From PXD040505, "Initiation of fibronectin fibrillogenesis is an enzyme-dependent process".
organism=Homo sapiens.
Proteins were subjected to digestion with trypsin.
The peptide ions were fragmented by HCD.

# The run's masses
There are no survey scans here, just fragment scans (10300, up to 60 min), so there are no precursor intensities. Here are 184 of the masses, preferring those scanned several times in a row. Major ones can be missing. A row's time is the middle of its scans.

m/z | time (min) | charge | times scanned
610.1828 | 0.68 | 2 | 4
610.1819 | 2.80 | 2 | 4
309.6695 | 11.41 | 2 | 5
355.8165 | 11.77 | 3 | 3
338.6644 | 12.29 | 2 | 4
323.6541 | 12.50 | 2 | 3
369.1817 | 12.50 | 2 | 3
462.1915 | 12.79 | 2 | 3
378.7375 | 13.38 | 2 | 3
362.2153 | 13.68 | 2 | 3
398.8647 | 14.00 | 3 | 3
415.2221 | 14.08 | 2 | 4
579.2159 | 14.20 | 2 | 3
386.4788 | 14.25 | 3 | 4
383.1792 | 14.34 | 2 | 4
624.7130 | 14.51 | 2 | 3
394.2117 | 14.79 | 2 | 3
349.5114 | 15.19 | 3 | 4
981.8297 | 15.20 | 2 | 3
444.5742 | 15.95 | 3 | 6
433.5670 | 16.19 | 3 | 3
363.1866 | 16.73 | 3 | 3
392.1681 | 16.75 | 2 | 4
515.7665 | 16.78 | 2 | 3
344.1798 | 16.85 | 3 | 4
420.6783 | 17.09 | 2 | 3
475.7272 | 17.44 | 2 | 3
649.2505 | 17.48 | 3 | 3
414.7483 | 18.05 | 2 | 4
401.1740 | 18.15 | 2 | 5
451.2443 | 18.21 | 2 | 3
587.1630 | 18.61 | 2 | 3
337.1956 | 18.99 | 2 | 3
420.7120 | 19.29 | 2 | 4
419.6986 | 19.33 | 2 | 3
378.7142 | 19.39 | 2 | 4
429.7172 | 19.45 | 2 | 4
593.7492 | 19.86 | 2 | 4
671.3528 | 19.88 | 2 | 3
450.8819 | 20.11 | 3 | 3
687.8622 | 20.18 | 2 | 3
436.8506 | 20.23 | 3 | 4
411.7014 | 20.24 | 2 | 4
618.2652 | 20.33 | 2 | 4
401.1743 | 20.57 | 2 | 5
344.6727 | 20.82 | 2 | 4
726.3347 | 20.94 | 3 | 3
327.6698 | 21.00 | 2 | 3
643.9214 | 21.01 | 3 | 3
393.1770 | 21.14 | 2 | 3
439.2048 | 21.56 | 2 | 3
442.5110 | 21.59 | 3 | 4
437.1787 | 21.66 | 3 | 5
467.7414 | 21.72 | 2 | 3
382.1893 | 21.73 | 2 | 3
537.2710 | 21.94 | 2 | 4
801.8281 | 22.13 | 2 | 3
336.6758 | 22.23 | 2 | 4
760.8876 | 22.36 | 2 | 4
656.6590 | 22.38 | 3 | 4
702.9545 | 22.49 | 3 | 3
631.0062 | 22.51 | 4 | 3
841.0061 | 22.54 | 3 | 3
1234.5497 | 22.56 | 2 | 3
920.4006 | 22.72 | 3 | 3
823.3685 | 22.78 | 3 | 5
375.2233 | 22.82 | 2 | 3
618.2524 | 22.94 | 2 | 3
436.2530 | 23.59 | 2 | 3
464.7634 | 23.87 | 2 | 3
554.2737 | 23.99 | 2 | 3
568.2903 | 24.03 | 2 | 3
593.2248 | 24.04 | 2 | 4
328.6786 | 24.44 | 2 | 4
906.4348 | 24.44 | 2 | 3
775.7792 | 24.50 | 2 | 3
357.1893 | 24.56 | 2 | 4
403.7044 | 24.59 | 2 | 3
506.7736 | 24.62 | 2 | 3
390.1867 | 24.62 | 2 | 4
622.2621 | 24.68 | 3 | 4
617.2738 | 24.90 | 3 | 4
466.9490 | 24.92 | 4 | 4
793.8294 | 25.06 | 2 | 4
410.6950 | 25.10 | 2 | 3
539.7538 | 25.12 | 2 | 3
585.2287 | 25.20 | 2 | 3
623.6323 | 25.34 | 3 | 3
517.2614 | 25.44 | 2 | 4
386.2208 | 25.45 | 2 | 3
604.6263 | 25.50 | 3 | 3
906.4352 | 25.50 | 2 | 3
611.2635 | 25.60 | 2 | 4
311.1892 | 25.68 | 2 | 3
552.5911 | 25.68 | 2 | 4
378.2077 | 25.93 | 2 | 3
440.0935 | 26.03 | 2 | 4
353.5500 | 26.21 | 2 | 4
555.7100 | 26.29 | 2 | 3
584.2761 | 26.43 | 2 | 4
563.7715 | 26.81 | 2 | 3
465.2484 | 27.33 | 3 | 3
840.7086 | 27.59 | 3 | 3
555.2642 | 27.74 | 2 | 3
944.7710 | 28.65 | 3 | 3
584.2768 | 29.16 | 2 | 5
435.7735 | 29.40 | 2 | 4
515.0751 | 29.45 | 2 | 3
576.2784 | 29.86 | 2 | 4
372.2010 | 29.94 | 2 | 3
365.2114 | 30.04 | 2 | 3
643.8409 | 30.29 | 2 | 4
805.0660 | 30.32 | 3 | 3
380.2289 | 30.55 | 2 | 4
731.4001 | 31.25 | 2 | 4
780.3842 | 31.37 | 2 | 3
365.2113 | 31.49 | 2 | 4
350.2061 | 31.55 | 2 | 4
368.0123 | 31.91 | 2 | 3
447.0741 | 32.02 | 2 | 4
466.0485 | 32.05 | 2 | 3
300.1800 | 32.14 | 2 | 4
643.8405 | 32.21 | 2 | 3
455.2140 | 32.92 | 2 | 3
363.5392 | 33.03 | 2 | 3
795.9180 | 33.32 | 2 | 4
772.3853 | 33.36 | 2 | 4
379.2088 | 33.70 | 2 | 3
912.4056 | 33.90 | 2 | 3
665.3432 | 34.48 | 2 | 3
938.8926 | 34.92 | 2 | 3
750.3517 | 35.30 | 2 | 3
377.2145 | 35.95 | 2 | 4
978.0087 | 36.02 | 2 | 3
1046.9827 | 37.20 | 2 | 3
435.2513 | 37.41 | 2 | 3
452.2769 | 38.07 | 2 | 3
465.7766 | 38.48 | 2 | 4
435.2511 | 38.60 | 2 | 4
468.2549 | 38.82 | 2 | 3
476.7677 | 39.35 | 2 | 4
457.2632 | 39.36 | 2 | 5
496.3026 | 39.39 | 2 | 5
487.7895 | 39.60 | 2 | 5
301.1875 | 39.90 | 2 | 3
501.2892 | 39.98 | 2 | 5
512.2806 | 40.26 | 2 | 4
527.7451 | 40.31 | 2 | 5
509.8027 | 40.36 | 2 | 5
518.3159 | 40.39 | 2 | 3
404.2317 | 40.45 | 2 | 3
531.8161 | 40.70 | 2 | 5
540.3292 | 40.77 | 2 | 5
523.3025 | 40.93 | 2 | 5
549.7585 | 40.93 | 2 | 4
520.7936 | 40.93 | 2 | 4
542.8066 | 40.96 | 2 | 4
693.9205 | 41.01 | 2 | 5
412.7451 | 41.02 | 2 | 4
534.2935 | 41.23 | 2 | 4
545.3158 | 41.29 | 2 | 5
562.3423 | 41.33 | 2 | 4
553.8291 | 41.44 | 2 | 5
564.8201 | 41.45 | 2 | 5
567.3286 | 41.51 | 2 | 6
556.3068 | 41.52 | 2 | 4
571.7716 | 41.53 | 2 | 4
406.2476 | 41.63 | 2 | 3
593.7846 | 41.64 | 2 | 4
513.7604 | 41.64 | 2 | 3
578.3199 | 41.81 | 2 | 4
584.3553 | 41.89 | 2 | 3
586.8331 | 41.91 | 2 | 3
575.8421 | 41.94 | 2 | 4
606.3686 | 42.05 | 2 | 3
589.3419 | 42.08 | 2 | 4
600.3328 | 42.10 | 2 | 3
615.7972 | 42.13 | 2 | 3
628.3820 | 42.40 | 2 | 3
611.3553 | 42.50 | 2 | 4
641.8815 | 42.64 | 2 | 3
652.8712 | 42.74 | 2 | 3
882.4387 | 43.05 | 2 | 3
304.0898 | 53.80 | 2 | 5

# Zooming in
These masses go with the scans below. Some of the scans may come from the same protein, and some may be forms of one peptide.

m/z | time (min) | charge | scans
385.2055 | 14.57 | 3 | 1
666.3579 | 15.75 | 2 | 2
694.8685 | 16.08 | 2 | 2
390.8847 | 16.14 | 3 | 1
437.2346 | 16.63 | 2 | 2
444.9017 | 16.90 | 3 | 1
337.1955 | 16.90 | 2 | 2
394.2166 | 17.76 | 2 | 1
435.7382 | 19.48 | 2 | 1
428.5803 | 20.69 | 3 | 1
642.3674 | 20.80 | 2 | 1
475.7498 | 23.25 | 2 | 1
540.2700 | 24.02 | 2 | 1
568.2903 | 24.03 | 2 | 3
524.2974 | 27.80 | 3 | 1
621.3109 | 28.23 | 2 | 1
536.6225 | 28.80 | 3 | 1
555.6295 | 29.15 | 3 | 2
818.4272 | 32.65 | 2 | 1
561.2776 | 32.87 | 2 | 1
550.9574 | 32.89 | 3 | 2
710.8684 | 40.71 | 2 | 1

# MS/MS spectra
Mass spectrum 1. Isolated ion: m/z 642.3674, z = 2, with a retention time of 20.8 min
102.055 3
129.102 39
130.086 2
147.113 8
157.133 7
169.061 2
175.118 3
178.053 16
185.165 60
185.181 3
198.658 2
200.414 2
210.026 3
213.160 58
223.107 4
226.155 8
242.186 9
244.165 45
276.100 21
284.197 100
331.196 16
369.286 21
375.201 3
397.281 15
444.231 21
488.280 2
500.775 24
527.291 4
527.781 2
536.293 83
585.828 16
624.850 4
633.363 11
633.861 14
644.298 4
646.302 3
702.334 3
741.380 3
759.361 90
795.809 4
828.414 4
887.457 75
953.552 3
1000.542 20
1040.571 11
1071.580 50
Best match: LVAIKGNQESPK
Reliability: firm, 99%
From: Fibronectin (FN1, P02751)
Peak identities:
102.055	imm E
129.102	y1-H2O
130.086	y1-NH3
147.113	y1
185.165	a2
213.160	b2
226.155	y2-H2O
242.186	internal IK
244.165	y2
284.197	b3
331.196	y3
369.286	a4
397.281	b4
444.231	y8^2
500.775	y9^2
527.291	y10-H2O^2
527.781	y10-NH3^2
536.293	y10^2
585.828	y11^2
633.363	p-H2O^2
633.861	p-NH3^2
702.334	y6
759.361	y7
887.457	y8
1000.542	y9
1040.571	b10
1071.580	y10

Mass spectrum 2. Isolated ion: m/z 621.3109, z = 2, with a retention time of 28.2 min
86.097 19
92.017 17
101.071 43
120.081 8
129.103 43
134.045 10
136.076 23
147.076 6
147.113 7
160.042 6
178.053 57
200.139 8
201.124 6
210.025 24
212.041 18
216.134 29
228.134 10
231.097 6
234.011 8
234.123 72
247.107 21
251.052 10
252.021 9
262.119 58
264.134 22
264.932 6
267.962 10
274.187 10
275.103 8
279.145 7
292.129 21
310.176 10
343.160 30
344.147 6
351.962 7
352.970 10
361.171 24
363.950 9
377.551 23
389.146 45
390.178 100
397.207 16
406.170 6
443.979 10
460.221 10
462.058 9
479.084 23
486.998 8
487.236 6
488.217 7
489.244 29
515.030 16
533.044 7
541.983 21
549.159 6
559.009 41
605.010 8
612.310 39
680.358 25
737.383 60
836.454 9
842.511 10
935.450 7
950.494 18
Best match: QYNVGPSVSKY
Reliability: firm, 99%
From: Fibronectin (FN1, P02751)
Peak identities:
101.071	a1
136.076	imm Y
264.134	a2
275.103	b2-NH3
292.129	b2
310.176	y2
389.146	b3-NH3
397.207	y3
406.170	b3
488.217	b4-NH3
612.310	p-H2O^2
680.358	y6
737.383	y7
836.454	y8
950.494	y9

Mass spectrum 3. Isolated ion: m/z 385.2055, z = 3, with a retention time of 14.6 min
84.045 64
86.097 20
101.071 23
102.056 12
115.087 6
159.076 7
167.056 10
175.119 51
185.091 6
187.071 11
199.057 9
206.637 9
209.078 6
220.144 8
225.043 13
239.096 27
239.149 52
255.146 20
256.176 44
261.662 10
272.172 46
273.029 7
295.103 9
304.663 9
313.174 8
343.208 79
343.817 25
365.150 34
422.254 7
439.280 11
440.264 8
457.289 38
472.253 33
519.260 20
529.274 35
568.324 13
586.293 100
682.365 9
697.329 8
Best match: VRPSQGGEAPR
Reliability: firm, 99%
From: Fibronectin (FN1, P02751)
Peak identities:
84.045	imm E-H2O
101.071	imm Q
102.056	imm E
159.076	internal GE-CO
175.119	y1
185.091	internal PS
187.071	internal GE
239.149	b2-NH3
255.146	y2-NH3
256.176	b2
272.172	y2
304.663	b6-NH3^2
313.174	b6^2
343.208	y3
422.254	b4-H2O
440.264	b4
472.253	y4
519.260	y10-NH3^2
529.274	y5
568.324	b5
586.293	y6
682.365	b7
697.329	y7-NH3

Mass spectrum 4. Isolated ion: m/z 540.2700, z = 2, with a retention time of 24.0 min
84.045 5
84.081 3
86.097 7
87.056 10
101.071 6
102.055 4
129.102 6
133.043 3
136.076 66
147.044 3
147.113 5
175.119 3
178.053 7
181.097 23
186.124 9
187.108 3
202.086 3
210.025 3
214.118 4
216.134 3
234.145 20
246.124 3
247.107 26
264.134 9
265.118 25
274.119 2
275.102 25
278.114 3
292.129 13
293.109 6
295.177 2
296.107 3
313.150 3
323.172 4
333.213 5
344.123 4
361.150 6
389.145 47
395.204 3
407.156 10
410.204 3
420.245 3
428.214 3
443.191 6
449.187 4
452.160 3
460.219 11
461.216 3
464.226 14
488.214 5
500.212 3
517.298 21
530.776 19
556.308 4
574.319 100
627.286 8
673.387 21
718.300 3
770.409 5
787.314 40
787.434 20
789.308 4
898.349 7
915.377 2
Best match: Q[+0.9840]YNVGPSVSK
Reliability: good, 95%
From: Fibronectin (FN1, P02751)
Peak identities:
84.081	imm K-NH3
87.056	imm N
102.055	a1
129.102	y1-H2O
136.076	imm Y
147.113	y1
186.124	internal NV-CO
187.108	internal SV
214.118	internal NV
216.134	y2-H2O
234.145	y2
265.118	a2
275.102	b2-H2O
278.114	internal YN
333.213	y3
389.145	b3-H2O
407.156	b3
420.245	y4
488.214	b4-H2O
517.298	y5
556.308	y6-H2O
574.319	y6
673.387	y7
770.409	y8-NH3
787.434	y8

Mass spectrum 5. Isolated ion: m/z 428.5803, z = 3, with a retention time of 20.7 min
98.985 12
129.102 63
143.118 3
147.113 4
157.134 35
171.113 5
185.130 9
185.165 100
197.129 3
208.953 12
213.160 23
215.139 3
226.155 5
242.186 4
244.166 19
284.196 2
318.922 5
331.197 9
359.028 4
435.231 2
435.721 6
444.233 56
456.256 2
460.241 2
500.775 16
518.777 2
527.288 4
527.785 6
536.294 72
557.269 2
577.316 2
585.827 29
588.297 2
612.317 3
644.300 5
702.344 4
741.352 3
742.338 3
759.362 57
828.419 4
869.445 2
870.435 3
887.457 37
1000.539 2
The same neutral mass as scan 1, at another charge and at about the same time. The peaks in common include scan 1's y6, y7, y8, y8^2, y9, y9^2, y10^2 and y11^2.
Best match: LVAIKGNQESPK
Reliability: firm, 99%
From: Fibronectin (FN1, P02751)
Peak identities:
129.102	y1-H2O
143.118	internal VA-CO
147.113	y1
157.134	internal AI-CO
171.113	internal VA
185.130	internal AI
185.165	a2
213.160	b2
226.155	y2-H2O
242.186	internal IK
244.166	y2
284.196	b3
331.197	y3
435.231	y8-H2O^2
435.721	y8-NH3^2
444.233	y8^2
460.241	y4
500.775	y9^2
527.288	y10-H2O^2
527.785	y10-NH3^2
536.294	y10^2
577.316	y11-NH3^2
585.827	y11^2
588.297	y5
702.344	y6
741.352	y7-H2O
742.338	y7-NH3
759.362	y7
869.445	y8-H2O
870.435	y8-NH3
887.457	y8
1000.539	y9

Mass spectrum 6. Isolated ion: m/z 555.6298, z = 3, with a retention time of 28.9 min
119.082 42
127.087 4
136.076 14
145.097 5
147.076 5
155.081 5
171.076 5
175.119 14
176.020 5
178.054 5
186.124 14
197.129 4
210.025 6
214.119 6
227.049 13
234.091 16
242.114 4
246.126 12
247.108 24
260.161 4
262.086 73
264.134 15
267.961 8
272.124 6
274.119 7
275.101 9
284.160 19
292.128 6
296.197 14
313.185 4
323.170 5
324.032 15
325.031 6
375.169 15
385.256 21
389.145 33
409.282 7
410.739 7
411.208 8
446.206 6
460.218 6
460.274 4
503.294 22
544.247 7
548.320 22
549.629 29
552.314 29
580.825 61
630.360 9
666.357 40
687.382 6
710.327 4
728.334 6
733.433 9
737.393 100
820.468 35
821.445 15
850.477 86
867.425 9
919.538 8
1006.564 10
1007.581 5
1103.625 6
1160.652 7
Compared with scan 2, the neutral mass is about 423.26 Da heavier. Recurring here: that scan's b2. Shifted by that mass: scan 2's y2 to 733.433 (y5 here), y3 to 820.468 (y6 here), y6 to 1103.625 (y9 here), y7 to 1160.652 (y10 here).
Best match: QYNVGPSVSK[+57.0215]YPLR
Reliability: good, 90%
From: Fibronectin (FN1, P02751)
Peak identities:
136.076	imm Y
175.119	y1
242.114	internal GPS
264.134	a2
274.119	b2-H2O
275.101	b2-NH3
284.160	internal PSV
292.128	b2
385.256	y3
389.145	b3-NH3
410.739	y6^2
460.274	y7^2
544.247	b5-H2O
548.320	y4
549.629	p-H2O^3
552.314	y9^2
580.825	y10^2
630.360	y11^2
687.382	y12^2
728.334	b7-H2O
733.433	y5
820.468	y6
919.538	y7
1006.564	y8
1103.625	y9
1160.652	y10

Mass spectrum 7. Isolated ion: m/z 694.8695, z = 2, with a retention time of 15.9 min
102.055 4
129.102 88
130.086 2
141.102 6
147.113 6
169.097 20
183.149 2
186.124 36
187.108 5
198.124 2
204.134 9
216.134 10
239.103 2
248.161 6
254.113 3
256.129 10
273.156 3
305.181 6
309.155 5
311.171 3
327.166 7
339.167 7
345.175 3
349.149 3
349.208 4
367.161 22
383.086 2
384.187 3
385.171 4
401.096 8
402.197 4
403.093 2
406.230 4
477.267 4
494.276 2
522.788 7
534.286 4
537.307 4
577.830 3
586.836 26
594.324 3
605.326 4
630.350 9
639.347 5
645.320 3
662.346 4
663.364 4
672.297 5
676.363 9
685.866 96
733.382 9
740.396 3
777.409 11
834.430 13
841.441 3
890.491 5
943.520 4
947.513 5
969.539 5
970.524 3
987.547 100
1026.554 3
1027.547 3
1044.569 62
Best match: ESK[+57.0215]PLTAQQTTK
Reliability: speculative, 35%
Not ruled out: ESKPLTAQQTTK[+57.0215] (speculative, 25%)
The site of the modification is ambiguous.
From: Fibronectin (FN1, P02751), if the peptide is right
Peak identities, taking the likeliest candidate:
102.055	a1
129.102	y1-H2O
130.086	y1-NH3
147.113	y1
248.161	y2
273.156	internal SK[+57.0215]
349.208	y3
384.187	b3-H2O
385.171	b3-NH3
402.197	b3
477.267	y4
494.276	y9^2
577.830	y10-H2O^2
586.836	y10^2
594.324	b5-H2O
605.326	y5
630.350	y11^2
639.347	internal PLTAQQ
676.363	y6
685.866	p-H2O^2
777.409	y7
890.491	y8
969.539	y9-H2O
970.524	y9-NH3
987.547	y9

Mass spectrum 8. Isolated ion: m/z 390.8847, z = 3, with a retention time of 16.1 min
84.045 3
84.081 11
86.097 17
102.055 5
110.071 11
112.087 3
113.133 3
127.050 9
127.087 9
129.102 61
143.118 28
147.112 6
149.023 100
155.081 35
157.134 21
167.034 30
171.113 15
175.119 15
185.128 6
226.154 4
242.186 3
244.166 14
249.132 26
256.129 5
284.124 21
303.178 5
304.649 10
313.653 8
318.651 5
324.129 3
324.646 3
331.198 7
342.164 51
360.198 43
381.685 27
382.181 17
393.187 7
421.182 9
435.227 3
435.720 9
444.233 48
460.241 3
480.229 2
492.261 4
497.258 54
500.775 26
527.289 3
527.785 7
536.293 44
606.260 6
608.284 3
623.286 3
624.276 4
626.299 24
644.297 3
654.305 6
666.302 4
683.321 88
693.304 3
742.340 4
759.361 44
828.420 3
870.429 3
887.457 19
Compared with scan 5, this peptide measures about 113.09 Da lighter. Shared peaks include that scan's y2, y3, y4, y7, y8, y8^2, y9^2 and y10^2. Moved by the same mass: scan 5's b3 to 171.113 (b2 here).
Best match: VAIKGNQESPK
Reliability: firm, 99%
From: Fibronectin (FN1, P02751)
Peak identities:
84.045	imm E-H2O
84.081	imm K-NH3
86.097	imm L/I
102.055	imm E
129.102	y1-H2O
143.118	a2
147.112	y1
171.113	b2
226.154	b5-H2O^2
244.166	y2
331.198	y3
435.227	y8-H2O^2
435.720	y8-NH3^2
444.233	y8^2
460.241	y4
492.261	y9-NH3^2
500.775	y9^2
527.289	y10-H2O^2
527.785	y10-NH3^2
536.293	y10^2
742.340	y7-NH3
759.361	y7
870.429	y8-NH3
887.457	y8

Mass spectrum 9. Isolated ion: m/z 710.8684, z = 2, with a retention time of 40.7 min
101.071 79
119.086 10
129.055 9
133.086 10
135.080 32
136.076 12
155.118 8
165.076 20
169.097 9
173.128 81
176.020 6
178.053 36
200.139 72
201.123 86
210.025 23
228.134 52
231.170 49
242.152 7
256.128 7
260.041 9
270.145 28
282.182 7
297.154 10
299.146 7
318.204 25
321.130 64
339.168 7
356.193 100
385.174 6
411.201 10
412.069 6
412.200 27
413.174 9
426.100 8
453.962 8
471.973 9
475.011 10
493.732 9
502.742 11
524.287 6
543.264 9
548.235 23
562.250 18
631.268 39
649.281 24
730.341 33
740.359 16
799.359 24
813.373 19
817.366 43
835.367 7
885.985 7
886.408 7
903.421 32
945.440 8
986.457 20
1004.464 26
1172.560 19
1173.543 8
Best match: NLQPASEYTVSLV
Reliability: firm, 99%
From: Fibronectin (FN1, P02751)
Peak identities:
101.071	imm Q
136.076	imm Y
200.139	a2
228.134	b2
231.170	y2
256.128	internal PAS
297.154	internal QPA
318.204	y3
339.168	b3-NH3
356.193	b3
385.174	internal PASE
524.287	b5
548.235	internal PASEY
649.281	internal PASEYT
740.359	b7
886.408	b8-NH3
903.421	b8
986.457	b9-H2O
1004.464	b9
1172.560	b11-H2O
1173.543	b11-NH3

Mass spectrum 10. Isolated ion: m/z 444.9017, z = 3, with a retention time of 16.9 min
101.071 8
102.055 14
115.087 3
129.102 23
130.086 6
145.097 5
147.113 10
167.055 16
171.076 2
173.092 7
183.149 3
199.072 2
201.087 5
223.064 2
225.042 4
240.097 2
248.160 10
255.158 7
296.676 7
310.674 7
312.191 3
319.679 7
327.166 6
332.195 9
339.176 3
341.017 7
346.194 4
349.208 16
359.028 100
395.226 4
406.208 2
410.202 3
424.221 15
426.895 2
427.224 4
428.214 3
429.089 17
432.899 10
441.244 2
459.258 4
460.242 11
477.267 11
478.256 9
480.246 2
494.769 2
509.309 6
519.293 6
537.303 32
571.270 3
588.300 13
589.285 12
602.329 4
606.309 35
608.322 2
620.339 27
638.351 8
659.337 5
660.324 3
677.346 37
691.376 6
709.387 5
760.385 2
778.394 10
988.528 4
Best match: ESKPLTAQ[+0.9840]QTTK
Reliability: fair, 80%
Not ruled out: ESKPLTAQQ[+0.9840]TTK (speculative, 15%)
The site of the modification is ambiguous.
From: Fibronectin (FN1, P02751)
Peak identities, taking the likeliest candidate:
101.071	imm Q
102.055	a1
129.102	y1-H2O
130.086	y1-NH3
147.113	y1
173.092	b3^2
199.072	b2-H2O
201.087	internal AQ[+0.9840]
248.160	y2
312.191	internal PLT
319.679	b6-H2O^2
327.166	b3-H2O
339.176	y6^2
349.208	y3
424.221	b4-H2O
459.258	y4-H2O
460.242	y4-NH3
477.267	y4
494.769	y9^2
537.303	b5-H2O
588.300	y5-H2O
589.285	y5-NH3
602.329	y11^2
606.309	y5
638.351	b6-H2O
659.337	y6-H2O
660.324	y6-NH3
677.346	y6
709.387	b7-H2O
760.385	y7-H2O
778.394	y7
988.528	y9

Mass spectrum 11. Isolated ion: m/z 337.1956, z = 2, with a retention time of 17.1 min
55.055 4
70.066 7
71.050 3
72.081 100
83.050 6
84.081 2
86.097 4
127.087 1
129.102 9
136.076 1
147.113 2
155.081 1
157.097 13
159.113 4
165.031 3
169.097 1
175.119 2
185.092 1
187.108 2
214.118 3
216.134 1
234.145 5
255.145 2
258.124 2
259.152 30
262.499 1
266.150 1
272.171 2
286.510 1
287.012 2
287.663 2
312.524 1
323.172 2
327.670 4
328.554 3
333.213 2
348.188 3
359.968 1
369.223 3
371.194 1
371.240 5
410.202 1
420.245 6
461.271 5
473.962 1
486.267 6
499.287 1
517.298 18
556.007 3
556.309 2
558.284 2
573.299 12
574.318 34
Compared with scan 4, the neutral mass is about 406.15 Da lighter. Recurring here: scan 4's y1, y2, y3, y4, y5 and y6.
Best match: VGPSVSK
Reliability: firm, 99%
From: Fibronectin (FN1, P02751)
Peak identities:
70.066	imm P
72.081	imm V
84.081	imm K-NH3
127.087	internal GP-CO
129.102	a2
147.113	y1
155.081	internal GP
157.097	b2
159.113	internal SV-CO
169.097	internal SV-H2O
185.092	internal PS
187.108	internal SV
216.134	y2-H2O
234.145	y2
259.152	y5^2
287.663	y6^2
323.172	b4-H2O
333.213	y3
371.194	internal PSVS
420.245	y4
499.287	y5-H2O
517.298	y5
556.309	y6-H2O
574.318	y6

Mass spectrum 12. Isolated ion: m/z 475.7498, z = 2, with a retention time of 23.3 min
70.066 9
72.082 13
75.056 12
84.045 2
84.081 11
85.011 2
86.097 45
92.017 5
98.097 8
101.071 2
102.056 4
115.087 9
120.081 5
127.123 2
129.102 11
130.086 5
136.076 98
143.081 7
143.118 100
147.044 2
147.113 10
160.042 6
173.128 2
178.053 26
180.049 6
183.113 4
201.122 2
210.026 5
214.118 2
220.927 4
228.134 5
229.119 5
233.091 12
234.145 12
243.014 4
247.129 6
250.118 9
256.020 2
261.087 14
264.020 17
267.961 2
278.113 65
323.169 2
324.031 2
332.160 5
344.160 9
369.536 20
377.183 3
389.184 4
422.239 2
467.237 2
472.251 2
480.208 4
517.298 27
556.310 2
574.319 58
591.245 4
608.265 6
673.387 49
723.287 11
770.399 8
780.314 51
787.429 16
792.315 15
Relative to scan 11, the neutral mass is about 277.11 Da heavier. Shared peaks include scan 11's y1, y2, y5 and y6.
Best match: YNVGPSVSK
Reliability: firm, 99%
From: Fibronectin (FN1, P02751)
Peak identities:
70.066	imm P
72.082	imm V
84.081	imm K-NH3
129.102	y1-H2O
130.086	y1-NH3
136.076	imm Y
147.113	y1
214.118	internal NV
234.145	y2
250.118	a2
261.087	b2-NH3
278.113	b2
377.183	b3
467.237	p-NH3^2
517.298	y5
556.310	y6-H2O
574.319	y6
673.387	y7
770.399	y8-NH3
787.429	y8

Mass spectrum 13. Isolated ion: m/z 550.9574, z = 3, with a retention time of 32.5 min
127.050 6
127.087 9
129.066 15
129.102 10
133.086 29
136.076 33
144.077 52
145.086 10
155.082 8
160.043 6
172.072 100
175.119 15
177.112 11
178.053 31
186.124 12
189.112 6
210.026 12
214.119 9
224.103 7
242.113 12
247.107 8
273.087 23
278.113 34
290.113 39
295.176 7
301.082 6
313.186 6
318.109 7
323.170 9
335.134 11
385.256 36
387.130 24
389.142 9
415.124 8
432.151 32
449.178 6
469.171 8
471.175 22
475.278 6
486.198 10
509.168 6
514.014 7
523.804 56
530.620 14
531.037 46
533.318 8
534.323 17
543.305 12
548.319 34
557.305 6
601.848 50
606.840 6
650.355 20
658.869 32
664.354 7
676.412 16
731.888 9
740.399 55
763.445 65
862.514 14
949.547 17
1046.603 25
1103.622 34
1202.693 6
Compared with scan 6, this peptide measures about 14.02 Da lighter. The peaks in common include that scan's y1, y3 and y4.
Best match: [+43.0058]-QYNVGPSVSKYPLR
Reliability: good, 85%
From: Fibronectin (FN1, P02751)
Peak identities:
127.087	internal GP-CO
136.076	imm Y
144.077	a1
155.082	internal GP
172.072	b1
175.119	y1
186.124	internal NV-CO
214.119	internal NV
224.103	internal GPS-H2O
242.113	internal GPS
278.113	internal YN
318.109	b2-NH3
335.134	b2
385.256	y3
432.151	b3-NH3
449.178	b3
475.278	y8^2
523.804	y9^2
543.305	y10-H2O^2
548.319	y4
601.848	y11^2
650.355	y12-NH3^2
658.869	y12^2
676.412	y5
731.888	y13-NH3^2
740.399	y13^2
763.445	y6
862.514	y7
949.547	y8
1046.603	y9
1103.622	y10
1202.693	y11

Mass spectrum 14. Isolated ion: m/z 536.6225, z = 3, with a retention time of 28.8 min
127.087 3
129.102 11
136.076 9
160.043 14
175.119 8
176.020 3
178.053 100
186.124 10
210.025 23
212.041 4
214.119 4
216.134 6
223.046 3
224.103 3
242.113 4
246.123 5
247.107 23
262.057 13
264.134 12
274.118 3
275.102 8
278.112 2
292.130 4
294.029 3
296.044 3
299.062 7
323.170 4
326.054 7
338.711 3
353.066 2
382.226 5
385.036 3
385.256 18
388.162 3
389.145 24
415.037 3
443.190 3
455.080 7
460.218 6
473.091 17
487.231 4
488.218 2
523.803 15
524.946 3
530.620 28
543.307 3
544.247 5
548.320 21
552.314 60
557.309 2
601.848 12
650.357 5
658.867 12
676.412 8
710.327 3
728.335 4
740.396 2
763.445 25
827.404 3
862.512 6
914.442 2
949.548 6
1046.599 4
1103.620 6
Against scan 6, this peptide measures about 57.02 Da lighter. Shared peaks include that scan's b2, y1, y3 and y4. Shifted by that mass, divided by the ion's charge: that scan's y5 to 676.412, y6 to 763.445, y6^2 to 382.226, y7 to 862.512, y8 to 949.548.
Best match: QYNVGPSVSKYPLR
Reliability: firm, 99%
From: Fibronectin (FN1, P02751)
Peak identities:
136.076	imm Y
175.119	y1
186.124	internal NV-CO
214.119	internal NV
216.134	internal SK
224.103	internal GPS-H2O
242.113	internal GPS
264.134	a2
274.118	b2-H2O
275.102	b2-NH3
278.112	internal YN
292.130	b2
338.711	y5^2
382.226	y6^2
385.256	y3
388.162	b3-H2O
389.145	b3-NH3
487.231	b4-H2O
488.218	b4-NH3
523.803	y9^2
530.620	p-H2O^3
543.307	y10-H2O^2
544.247	b5-H2O
548.320	y4
552.314	y10^2
601.848	y11^2
650.357	y12-NH3^2
658.867	y12^2
676.412	y5
728.335	b7-H2O
740.396	y13^2
763.445	y6
827.404	b8-H2O
862.512	y7
914.442	b9-H2O
949.548	y8
1046.599	y9
1103.620	y10

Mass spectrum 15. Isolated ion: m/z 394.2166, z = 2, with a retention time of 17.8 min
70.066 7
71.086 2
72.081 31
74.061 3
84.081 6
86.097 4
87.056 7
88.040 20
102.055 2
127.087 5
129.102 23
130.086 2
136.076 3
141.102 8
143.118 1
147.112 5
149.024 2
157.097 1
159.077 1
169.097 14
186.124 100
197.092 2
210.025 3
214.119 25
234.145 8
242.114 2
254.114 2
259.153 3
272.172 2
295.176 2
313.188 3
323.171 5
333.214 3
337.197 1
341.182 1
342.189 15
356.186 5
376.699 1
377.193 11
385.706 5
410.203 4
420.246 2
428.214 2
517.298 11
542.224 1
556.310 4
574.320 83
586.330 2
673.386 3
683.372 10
Compared with scan 11, the neutral mass is about 114.04 Da heavier. Recurring here: scan 11's y1, y2, y3, y4, y5, y5^2 and y6.
Best match: NVGPSVSK
Reliability: firm, 99%
From: Fibronectin (FN1, P02751)
Peak identities:
70.066	imm P
72.081	imm V
84.081	imm K-NH3
87.056	a1
129.102	y1-H2O
130.086	y1-NH3
147.112	y1
157.097	internal VG
186.124	a2
197.092	b2-NH3
214.119	b2
234.145	y2
242.114	internal GPS
254.114	b3-NH3
259.153	y5^2
333.214	y3
337.197	y7^2
341.182	internal VGPS
385.706	p-NH3^2
420.246	y4
517.298	y5
556.310	y6-H2O
574.320	y6
673.386	y7

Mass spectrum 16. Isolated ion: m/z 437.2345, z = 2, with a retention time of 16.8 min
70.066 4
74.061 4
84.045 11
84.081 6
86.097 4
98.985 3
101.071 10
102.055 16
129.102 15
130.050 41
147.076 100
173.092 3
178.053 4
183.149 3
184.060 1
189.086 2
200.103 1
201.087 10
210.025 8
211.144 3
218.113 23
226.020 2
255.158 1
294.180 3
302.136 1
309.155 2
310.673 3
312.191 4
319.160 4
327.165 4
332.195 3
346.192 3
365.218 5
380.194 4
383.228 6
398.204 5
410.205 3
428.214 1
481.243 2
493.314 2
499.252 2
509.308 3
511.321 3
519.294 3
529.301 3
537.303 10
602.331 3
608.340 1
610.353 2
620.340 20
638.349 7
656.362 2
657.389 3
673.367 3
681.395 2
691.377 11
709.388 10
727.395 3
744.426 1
Best match: ESKPLTAQ
Reliability: firm, 99%
From: Fibronectin (FN1, P02751)
Peak identities:
70.066	imm P
74.061	imm T
84.045	imm E-H2O
84.081	imm K-NH3
86.097	imm L/I
101.071	imm Q
102.055	a1
130.050	y1-NH3
147.076	y1
173.092	internal TA
183.149	internal PL-CO
189.086	a2
200.103	y2-H2O
201.087	y2-NH3
211.144	internal PL
218.113	y2
294.180	internal PLT-H2O
302.136	y3-NH3
312.191	internal PLT
319.160	y3
327.165	b3-H2O
383.228	internal PLTA
529.301	y5
537.303	b5-H2O
638.349	b6-H2O
656.362	b6
657.389	y6
709.388	b7-H2O
727.395	b7
744.426	y7

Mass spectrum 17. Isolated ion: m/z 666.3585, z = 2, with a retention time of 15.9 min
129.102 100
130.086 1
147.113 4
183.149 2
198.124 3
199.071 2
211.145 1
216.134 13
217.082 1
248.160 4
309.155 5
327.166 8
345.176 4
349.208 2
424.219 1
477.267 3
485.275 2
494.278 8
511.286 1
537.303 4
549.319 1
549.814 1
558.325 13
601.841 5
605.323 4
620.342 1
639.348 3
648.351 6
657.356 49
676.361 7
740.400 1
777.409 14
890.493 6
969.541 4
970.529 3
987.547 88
Relative to scan 16, this peptide measures about 458.25 Da heavier. Moved by the same mass: scan 16's y1 to 605.323 (y5 here), y2 to 676.361 (y6 here), y3 to 777.409 (y7 here), y5 to 987.547 (y9 here).
Best match: ESKPLTAQQTTK
Reliability: firm, 99%
From: Fibronectin (FN1, P02751)
Peak identities:
129.102	y1-H2O
130.086	y1-NH3
147.113	y1
183.149	internal PL-CO
198.124	internal SK-H2O
199.071	b2-H2O
211.145	internal PL
216.134	internal SK
217.082	b2
248.160	y2
327.166	b3-H2O
345.176	b3
349.208	y3
424.219	b4-H2O
477.267	y4
485.275	y9-H2O^2
494.278	y9^2
511.286	internal PLTAQ
537.303	b5-H2O
549.319	y10-H2O^2
549.814	y10-NH3^2
558.325	y10^2
601.841	y11^2
605.323	y5
639.348	internal PLTAQQ
657.356	p-H2O^2
676.361	y6
777.409	y7
890.493	y8
969.541	y9-H2O
987.547	y9

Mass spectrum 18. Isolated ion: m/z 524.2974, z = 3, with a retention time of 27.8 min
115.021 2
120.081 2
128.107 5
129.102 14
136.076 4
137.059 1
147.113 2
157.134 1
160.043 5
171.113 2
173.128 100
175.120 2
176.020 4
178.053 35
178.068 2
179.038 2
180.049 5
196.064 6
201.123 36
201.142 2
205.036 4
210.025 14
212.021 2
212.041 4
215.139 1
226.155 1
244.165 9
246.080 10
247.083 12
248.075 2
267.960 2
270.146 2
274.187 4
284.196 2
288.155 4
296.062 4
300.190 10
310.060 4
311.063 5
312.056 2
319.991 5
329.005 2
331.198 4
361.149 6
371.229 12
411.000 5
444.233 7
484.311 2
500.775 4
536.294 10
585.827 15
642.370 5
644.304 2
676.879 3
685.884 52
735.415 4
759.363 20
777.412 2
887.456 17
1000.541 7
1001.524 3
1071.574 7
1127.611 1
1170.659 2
Compared with scan 1, the neutral mass is about 287.15 Da heavier. Recurring here: that scan's y7, y8, y8^2, y9, y9^2, y10, y10^2 and y11^2.
Best match: TVSLVAIKGNQESPK
Reliability: firm, 99%
From: Fibronectin (FN1, P02751)
Peak identities:
129.102	y1-H2O
147.113	y1
171.113	internal VA
173.128	a2
201.123	b2
226.155	y2-H2O
244.165	y2
270.146	b3-H2O
284.196	internal LVA
288.155	b3
300.190	internal VSL
331.198	y3
371.229	internal SLVA
444.233	y8^2
500.775	y9^2
536.294	y10^2
585.827	y11^2
642.370	y12^2
676.879	y13-H2O^2
685.884	y13^2
735.415	y14^2
759.363	y7
887.456	y8
1000.541	y9
1071.574	y10

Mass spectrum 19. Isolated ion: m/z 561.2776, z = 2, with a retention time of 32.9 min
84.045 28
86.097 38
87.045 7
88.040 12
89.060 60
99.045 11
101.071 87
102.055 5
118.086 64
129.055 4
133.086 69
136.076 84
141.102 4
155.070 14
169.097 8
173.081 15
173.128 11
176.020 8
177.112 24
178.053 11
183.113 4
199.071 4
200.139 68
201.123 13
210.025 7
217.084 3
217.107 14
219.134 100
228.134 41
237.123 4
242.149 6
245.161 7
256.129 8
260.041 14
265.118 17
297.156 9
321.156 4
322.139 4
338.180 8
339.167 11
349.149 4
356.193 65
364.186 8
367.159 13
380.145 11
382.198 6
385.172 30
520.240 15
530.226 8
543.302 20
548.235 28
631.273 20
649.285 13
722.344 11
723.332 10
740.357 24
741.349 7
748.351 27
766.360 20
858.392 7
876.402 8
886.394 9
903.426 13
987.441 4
Against scan 9, the neutral mass is about 299.18 Da lighter. Recurring here: that scan's b2, b3, b7 and b8.
Best match: NLQPASEYTV
Reliability: firm, 99%
From: Fibronectin (FN1, P02751)
Peak identities:
84.045	imm E-H2O
86.097	imm L/I
101.071	imm Q
102.055	imm E
118.086	y1
136.076	imm Y
141.102	internal PA-CO
169.097	internal PA
199.071	internal SE-H2O
200.139	a2
201.123	y2-H2O
217.084	internal SE
219.134	y2
228.134	b2
237.123	internal YT-CO
242.149	internal LQ
256.129	internal PAS
265.118	internal YT
297.156	internal QPA
338.180	b3-H2O
339.167	b3-NH3
356.193	b3
364.186	y3-H2O
380.145	internal SEY
382.198	y3
385.172	internal PASE
548.235	internal PASEY
649.285	internal PASEYT
722.344	b7-H2O
723.332	b7-NH3
740.357	b7
748.351	y7-H2O
766.360	y7
876.402	y8-H2O
886.394	b8-NH3
903.426	b8
987.441	b9-NH3

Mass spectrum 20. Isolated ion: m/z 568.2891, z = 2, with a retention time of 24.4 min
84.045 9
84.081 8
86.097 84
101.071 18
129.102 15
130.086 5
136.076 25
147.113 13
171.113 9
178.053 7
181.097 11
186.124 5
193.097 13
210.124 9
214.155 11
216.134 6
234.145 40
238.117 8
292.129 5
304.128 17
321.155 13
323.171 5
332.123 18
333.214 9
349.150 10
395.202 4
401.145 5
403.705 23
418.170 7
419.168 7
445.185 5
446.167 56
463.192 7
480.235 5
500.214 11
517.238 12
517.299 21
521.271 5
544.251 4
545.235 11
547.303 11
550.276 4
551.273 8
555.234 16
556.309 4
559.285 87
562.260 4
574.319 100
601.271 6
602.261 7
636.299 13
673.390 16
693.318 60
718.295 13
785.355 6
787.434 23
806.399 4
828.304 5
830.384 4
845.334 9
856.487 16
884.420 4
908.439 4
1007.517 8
Best match: unidentified

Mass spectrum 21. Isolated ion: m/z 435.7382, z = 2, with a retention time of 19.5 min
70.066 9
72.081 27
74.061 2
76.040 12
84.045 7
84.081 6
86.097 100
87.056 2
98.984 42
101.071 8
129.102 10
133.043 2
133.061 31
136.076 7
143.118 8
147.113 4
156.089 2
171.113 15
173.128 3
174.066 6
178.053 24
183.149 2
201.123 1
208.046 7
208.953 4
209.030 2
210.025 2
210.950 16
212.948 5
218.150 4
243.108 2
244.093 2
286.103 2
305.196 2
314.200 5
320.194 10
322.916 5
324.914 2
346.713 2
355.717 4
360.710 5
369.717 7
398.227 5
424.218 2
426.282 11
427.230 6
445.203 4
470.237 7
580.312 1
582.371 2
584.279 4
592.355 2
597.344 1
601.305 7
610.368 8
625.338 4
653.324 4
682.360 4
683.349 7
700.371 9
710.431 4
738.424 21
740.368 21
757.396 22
Best match: LGVRPSQGG
Reliability: good, 90%
From: Fibronectin (FN1, P02751)
Peak identities:
70.066	imm P
72.081	imm V
76.040	y1
84.045	imm Q-NH3
86.097	imm L/I
101.071	imm Q
133.061	y2
143.118	a2
171.113	b2
243.108	y3-H2O
244.093	y3-NH3
360.710	b7-H2O^2
369.717	b7^2
398.227	b8^2
426.282	b4
427.230	p-NH3^2
445.203	y5
582.371	a6
584.279	y6-NH3
592.355	b6-H2O
601.305	y6
610.368	b6
682.360	y7-H2O
683.349	y7-NH3
700.371	y7
710.431	a7
738.424	b7
740.368	y8-NH3
757.396	y8

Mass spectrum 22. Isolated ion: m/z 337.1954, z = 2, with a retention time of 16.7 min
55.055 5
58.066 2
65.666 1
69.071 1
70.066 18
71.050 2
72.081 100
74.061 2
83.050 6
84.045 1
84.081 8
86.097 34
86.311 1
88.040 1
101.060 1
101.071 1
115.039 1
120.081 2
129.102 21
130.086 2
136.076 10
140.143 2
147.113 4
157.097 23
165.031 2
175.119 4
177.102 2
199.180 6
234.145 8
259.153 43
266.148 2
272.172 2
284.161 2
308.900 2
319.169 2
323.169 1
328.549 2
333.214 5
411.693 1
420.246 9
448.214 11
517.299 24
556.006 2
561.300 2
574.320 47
The same precursor as scan 11 and at about the same time. Shared peaks include that scan's b2, y1, y2, y3, y4, y5, y5^2 and y6.
Best match: VGPSVSK
Reliability: firm, 99%
From: Fibronectin (FN1, P02751)
Peak identities:
70.066	imm P
72.081	imm V
84.081	imm K-NH3
129.102	a2
130.086	y1-NH3
147.113	y1
157.097	b2
234.145	y2
259.153	y5^2
266.148	internal PSV-H2O
284.161	internal PSV
323.169	b4-H2O
333.214	y3
420.246	y4
517.299	y5
574.320	y6

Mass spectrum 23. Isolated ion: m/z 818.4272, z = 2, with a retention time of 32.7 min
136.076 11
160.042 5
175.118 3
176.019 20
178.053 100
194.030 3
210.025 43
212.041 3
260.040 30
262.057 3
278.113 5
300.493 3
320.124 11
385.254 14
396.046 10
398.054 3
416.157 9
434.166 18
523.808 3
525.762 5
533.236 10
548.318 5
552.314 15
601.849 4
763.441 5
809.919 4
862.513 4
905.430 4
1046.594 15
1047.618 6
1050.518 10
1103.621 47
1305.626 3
Against scan 14, this peptide measures about 27.99 Da heavier. The peaks in common include scan 14's y4, y6, y7, y9, y9^2, y10, y10^2 and y11^2. Shifted by that mass: that scan's b2 to 320.124.
Best match: [+27.9949]-QYNVGPSVSKYPLR
Reliability: good, 90%
From: Fibronectin (FN1, P02751)
Peak identities:
136.076	imm Y
175.118	y1
278.113	internal YN
320.124	b2
385.254	y3
416.157	b3-H2O
434.166	b3
523.808	y9^2
533.236	b4
548.318	y4
552.314	y10^2
601.849	y11^2
763.441	y6
809.919	p-NH3^2
862.513	y7
1046.594	y9
1103.621	y10

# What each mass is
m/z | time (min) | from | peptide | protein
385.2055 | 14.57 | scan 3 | VRPSQGGEAPR | FN1
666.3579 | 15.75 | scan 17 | ESKPLTAQQTTK | FN1
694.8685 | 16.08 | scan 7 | ESK[+57.0215]PLTAQQTTK (only a guess) | FN1, if the peptide is right
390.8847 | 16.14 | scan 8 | VAIKGNQESPK | FN1
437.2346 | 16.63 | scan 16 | ESKPLTAQ | FN1
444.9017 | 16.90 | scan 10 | ESKPLTAQ[+0.9840]QTTK (site uncertain) | FN1
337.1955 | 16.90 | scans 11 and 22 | VGPSVSK | FN1
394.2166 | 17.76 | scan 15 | NVGPSVSK | FN1
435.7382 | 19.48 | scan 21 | LGVRPSQGG | FN1
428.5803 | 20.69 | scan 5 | LVAIKGNQESPK | FN1
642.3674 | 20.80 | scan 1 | LVAIKGNQESPK | FN1
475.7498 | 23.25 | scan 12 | YNVGPSVSK | FN1
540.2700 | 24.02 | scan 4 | Q[+0.9840]YNVGPSVSK | FN1
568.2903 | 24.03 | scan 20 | unlabelled | -
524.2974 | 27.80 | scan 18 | TVSLVAIKGNQESPK | FN1
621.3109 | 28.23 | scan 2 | QYNVGPSVSKY | FN1
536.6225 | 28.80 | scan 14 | QYNVGPSVSKYPLR | FN1
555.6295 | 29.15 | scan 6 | QYNVGPSVSK[+57.0215]YPLR | FN1
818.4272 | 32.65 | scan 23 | [+27.9949]-QYNVGPSVSKYPLR | FN1
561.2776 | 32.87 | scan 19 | NLQPASEYTV | FN1
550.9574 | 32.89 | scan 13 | [+43.0058]-QYNVGPSVSKYPLR | FN1
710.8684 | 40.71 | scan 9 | NLQPASEYTVSLV | FN1

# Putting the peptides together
- Scans 1, 2, 3, 4, 5, 6, 8, 9, 10, 11, 12, 13, 14, 15, 16, 17, 18, 19, 21, 22 and 23: 15 peptides of Fibronectin (FN1, P02751). These scans cover residues 985-996, 1041-1077 and 1117-1129 of its 2477 residues. Scan 7 may belong here too.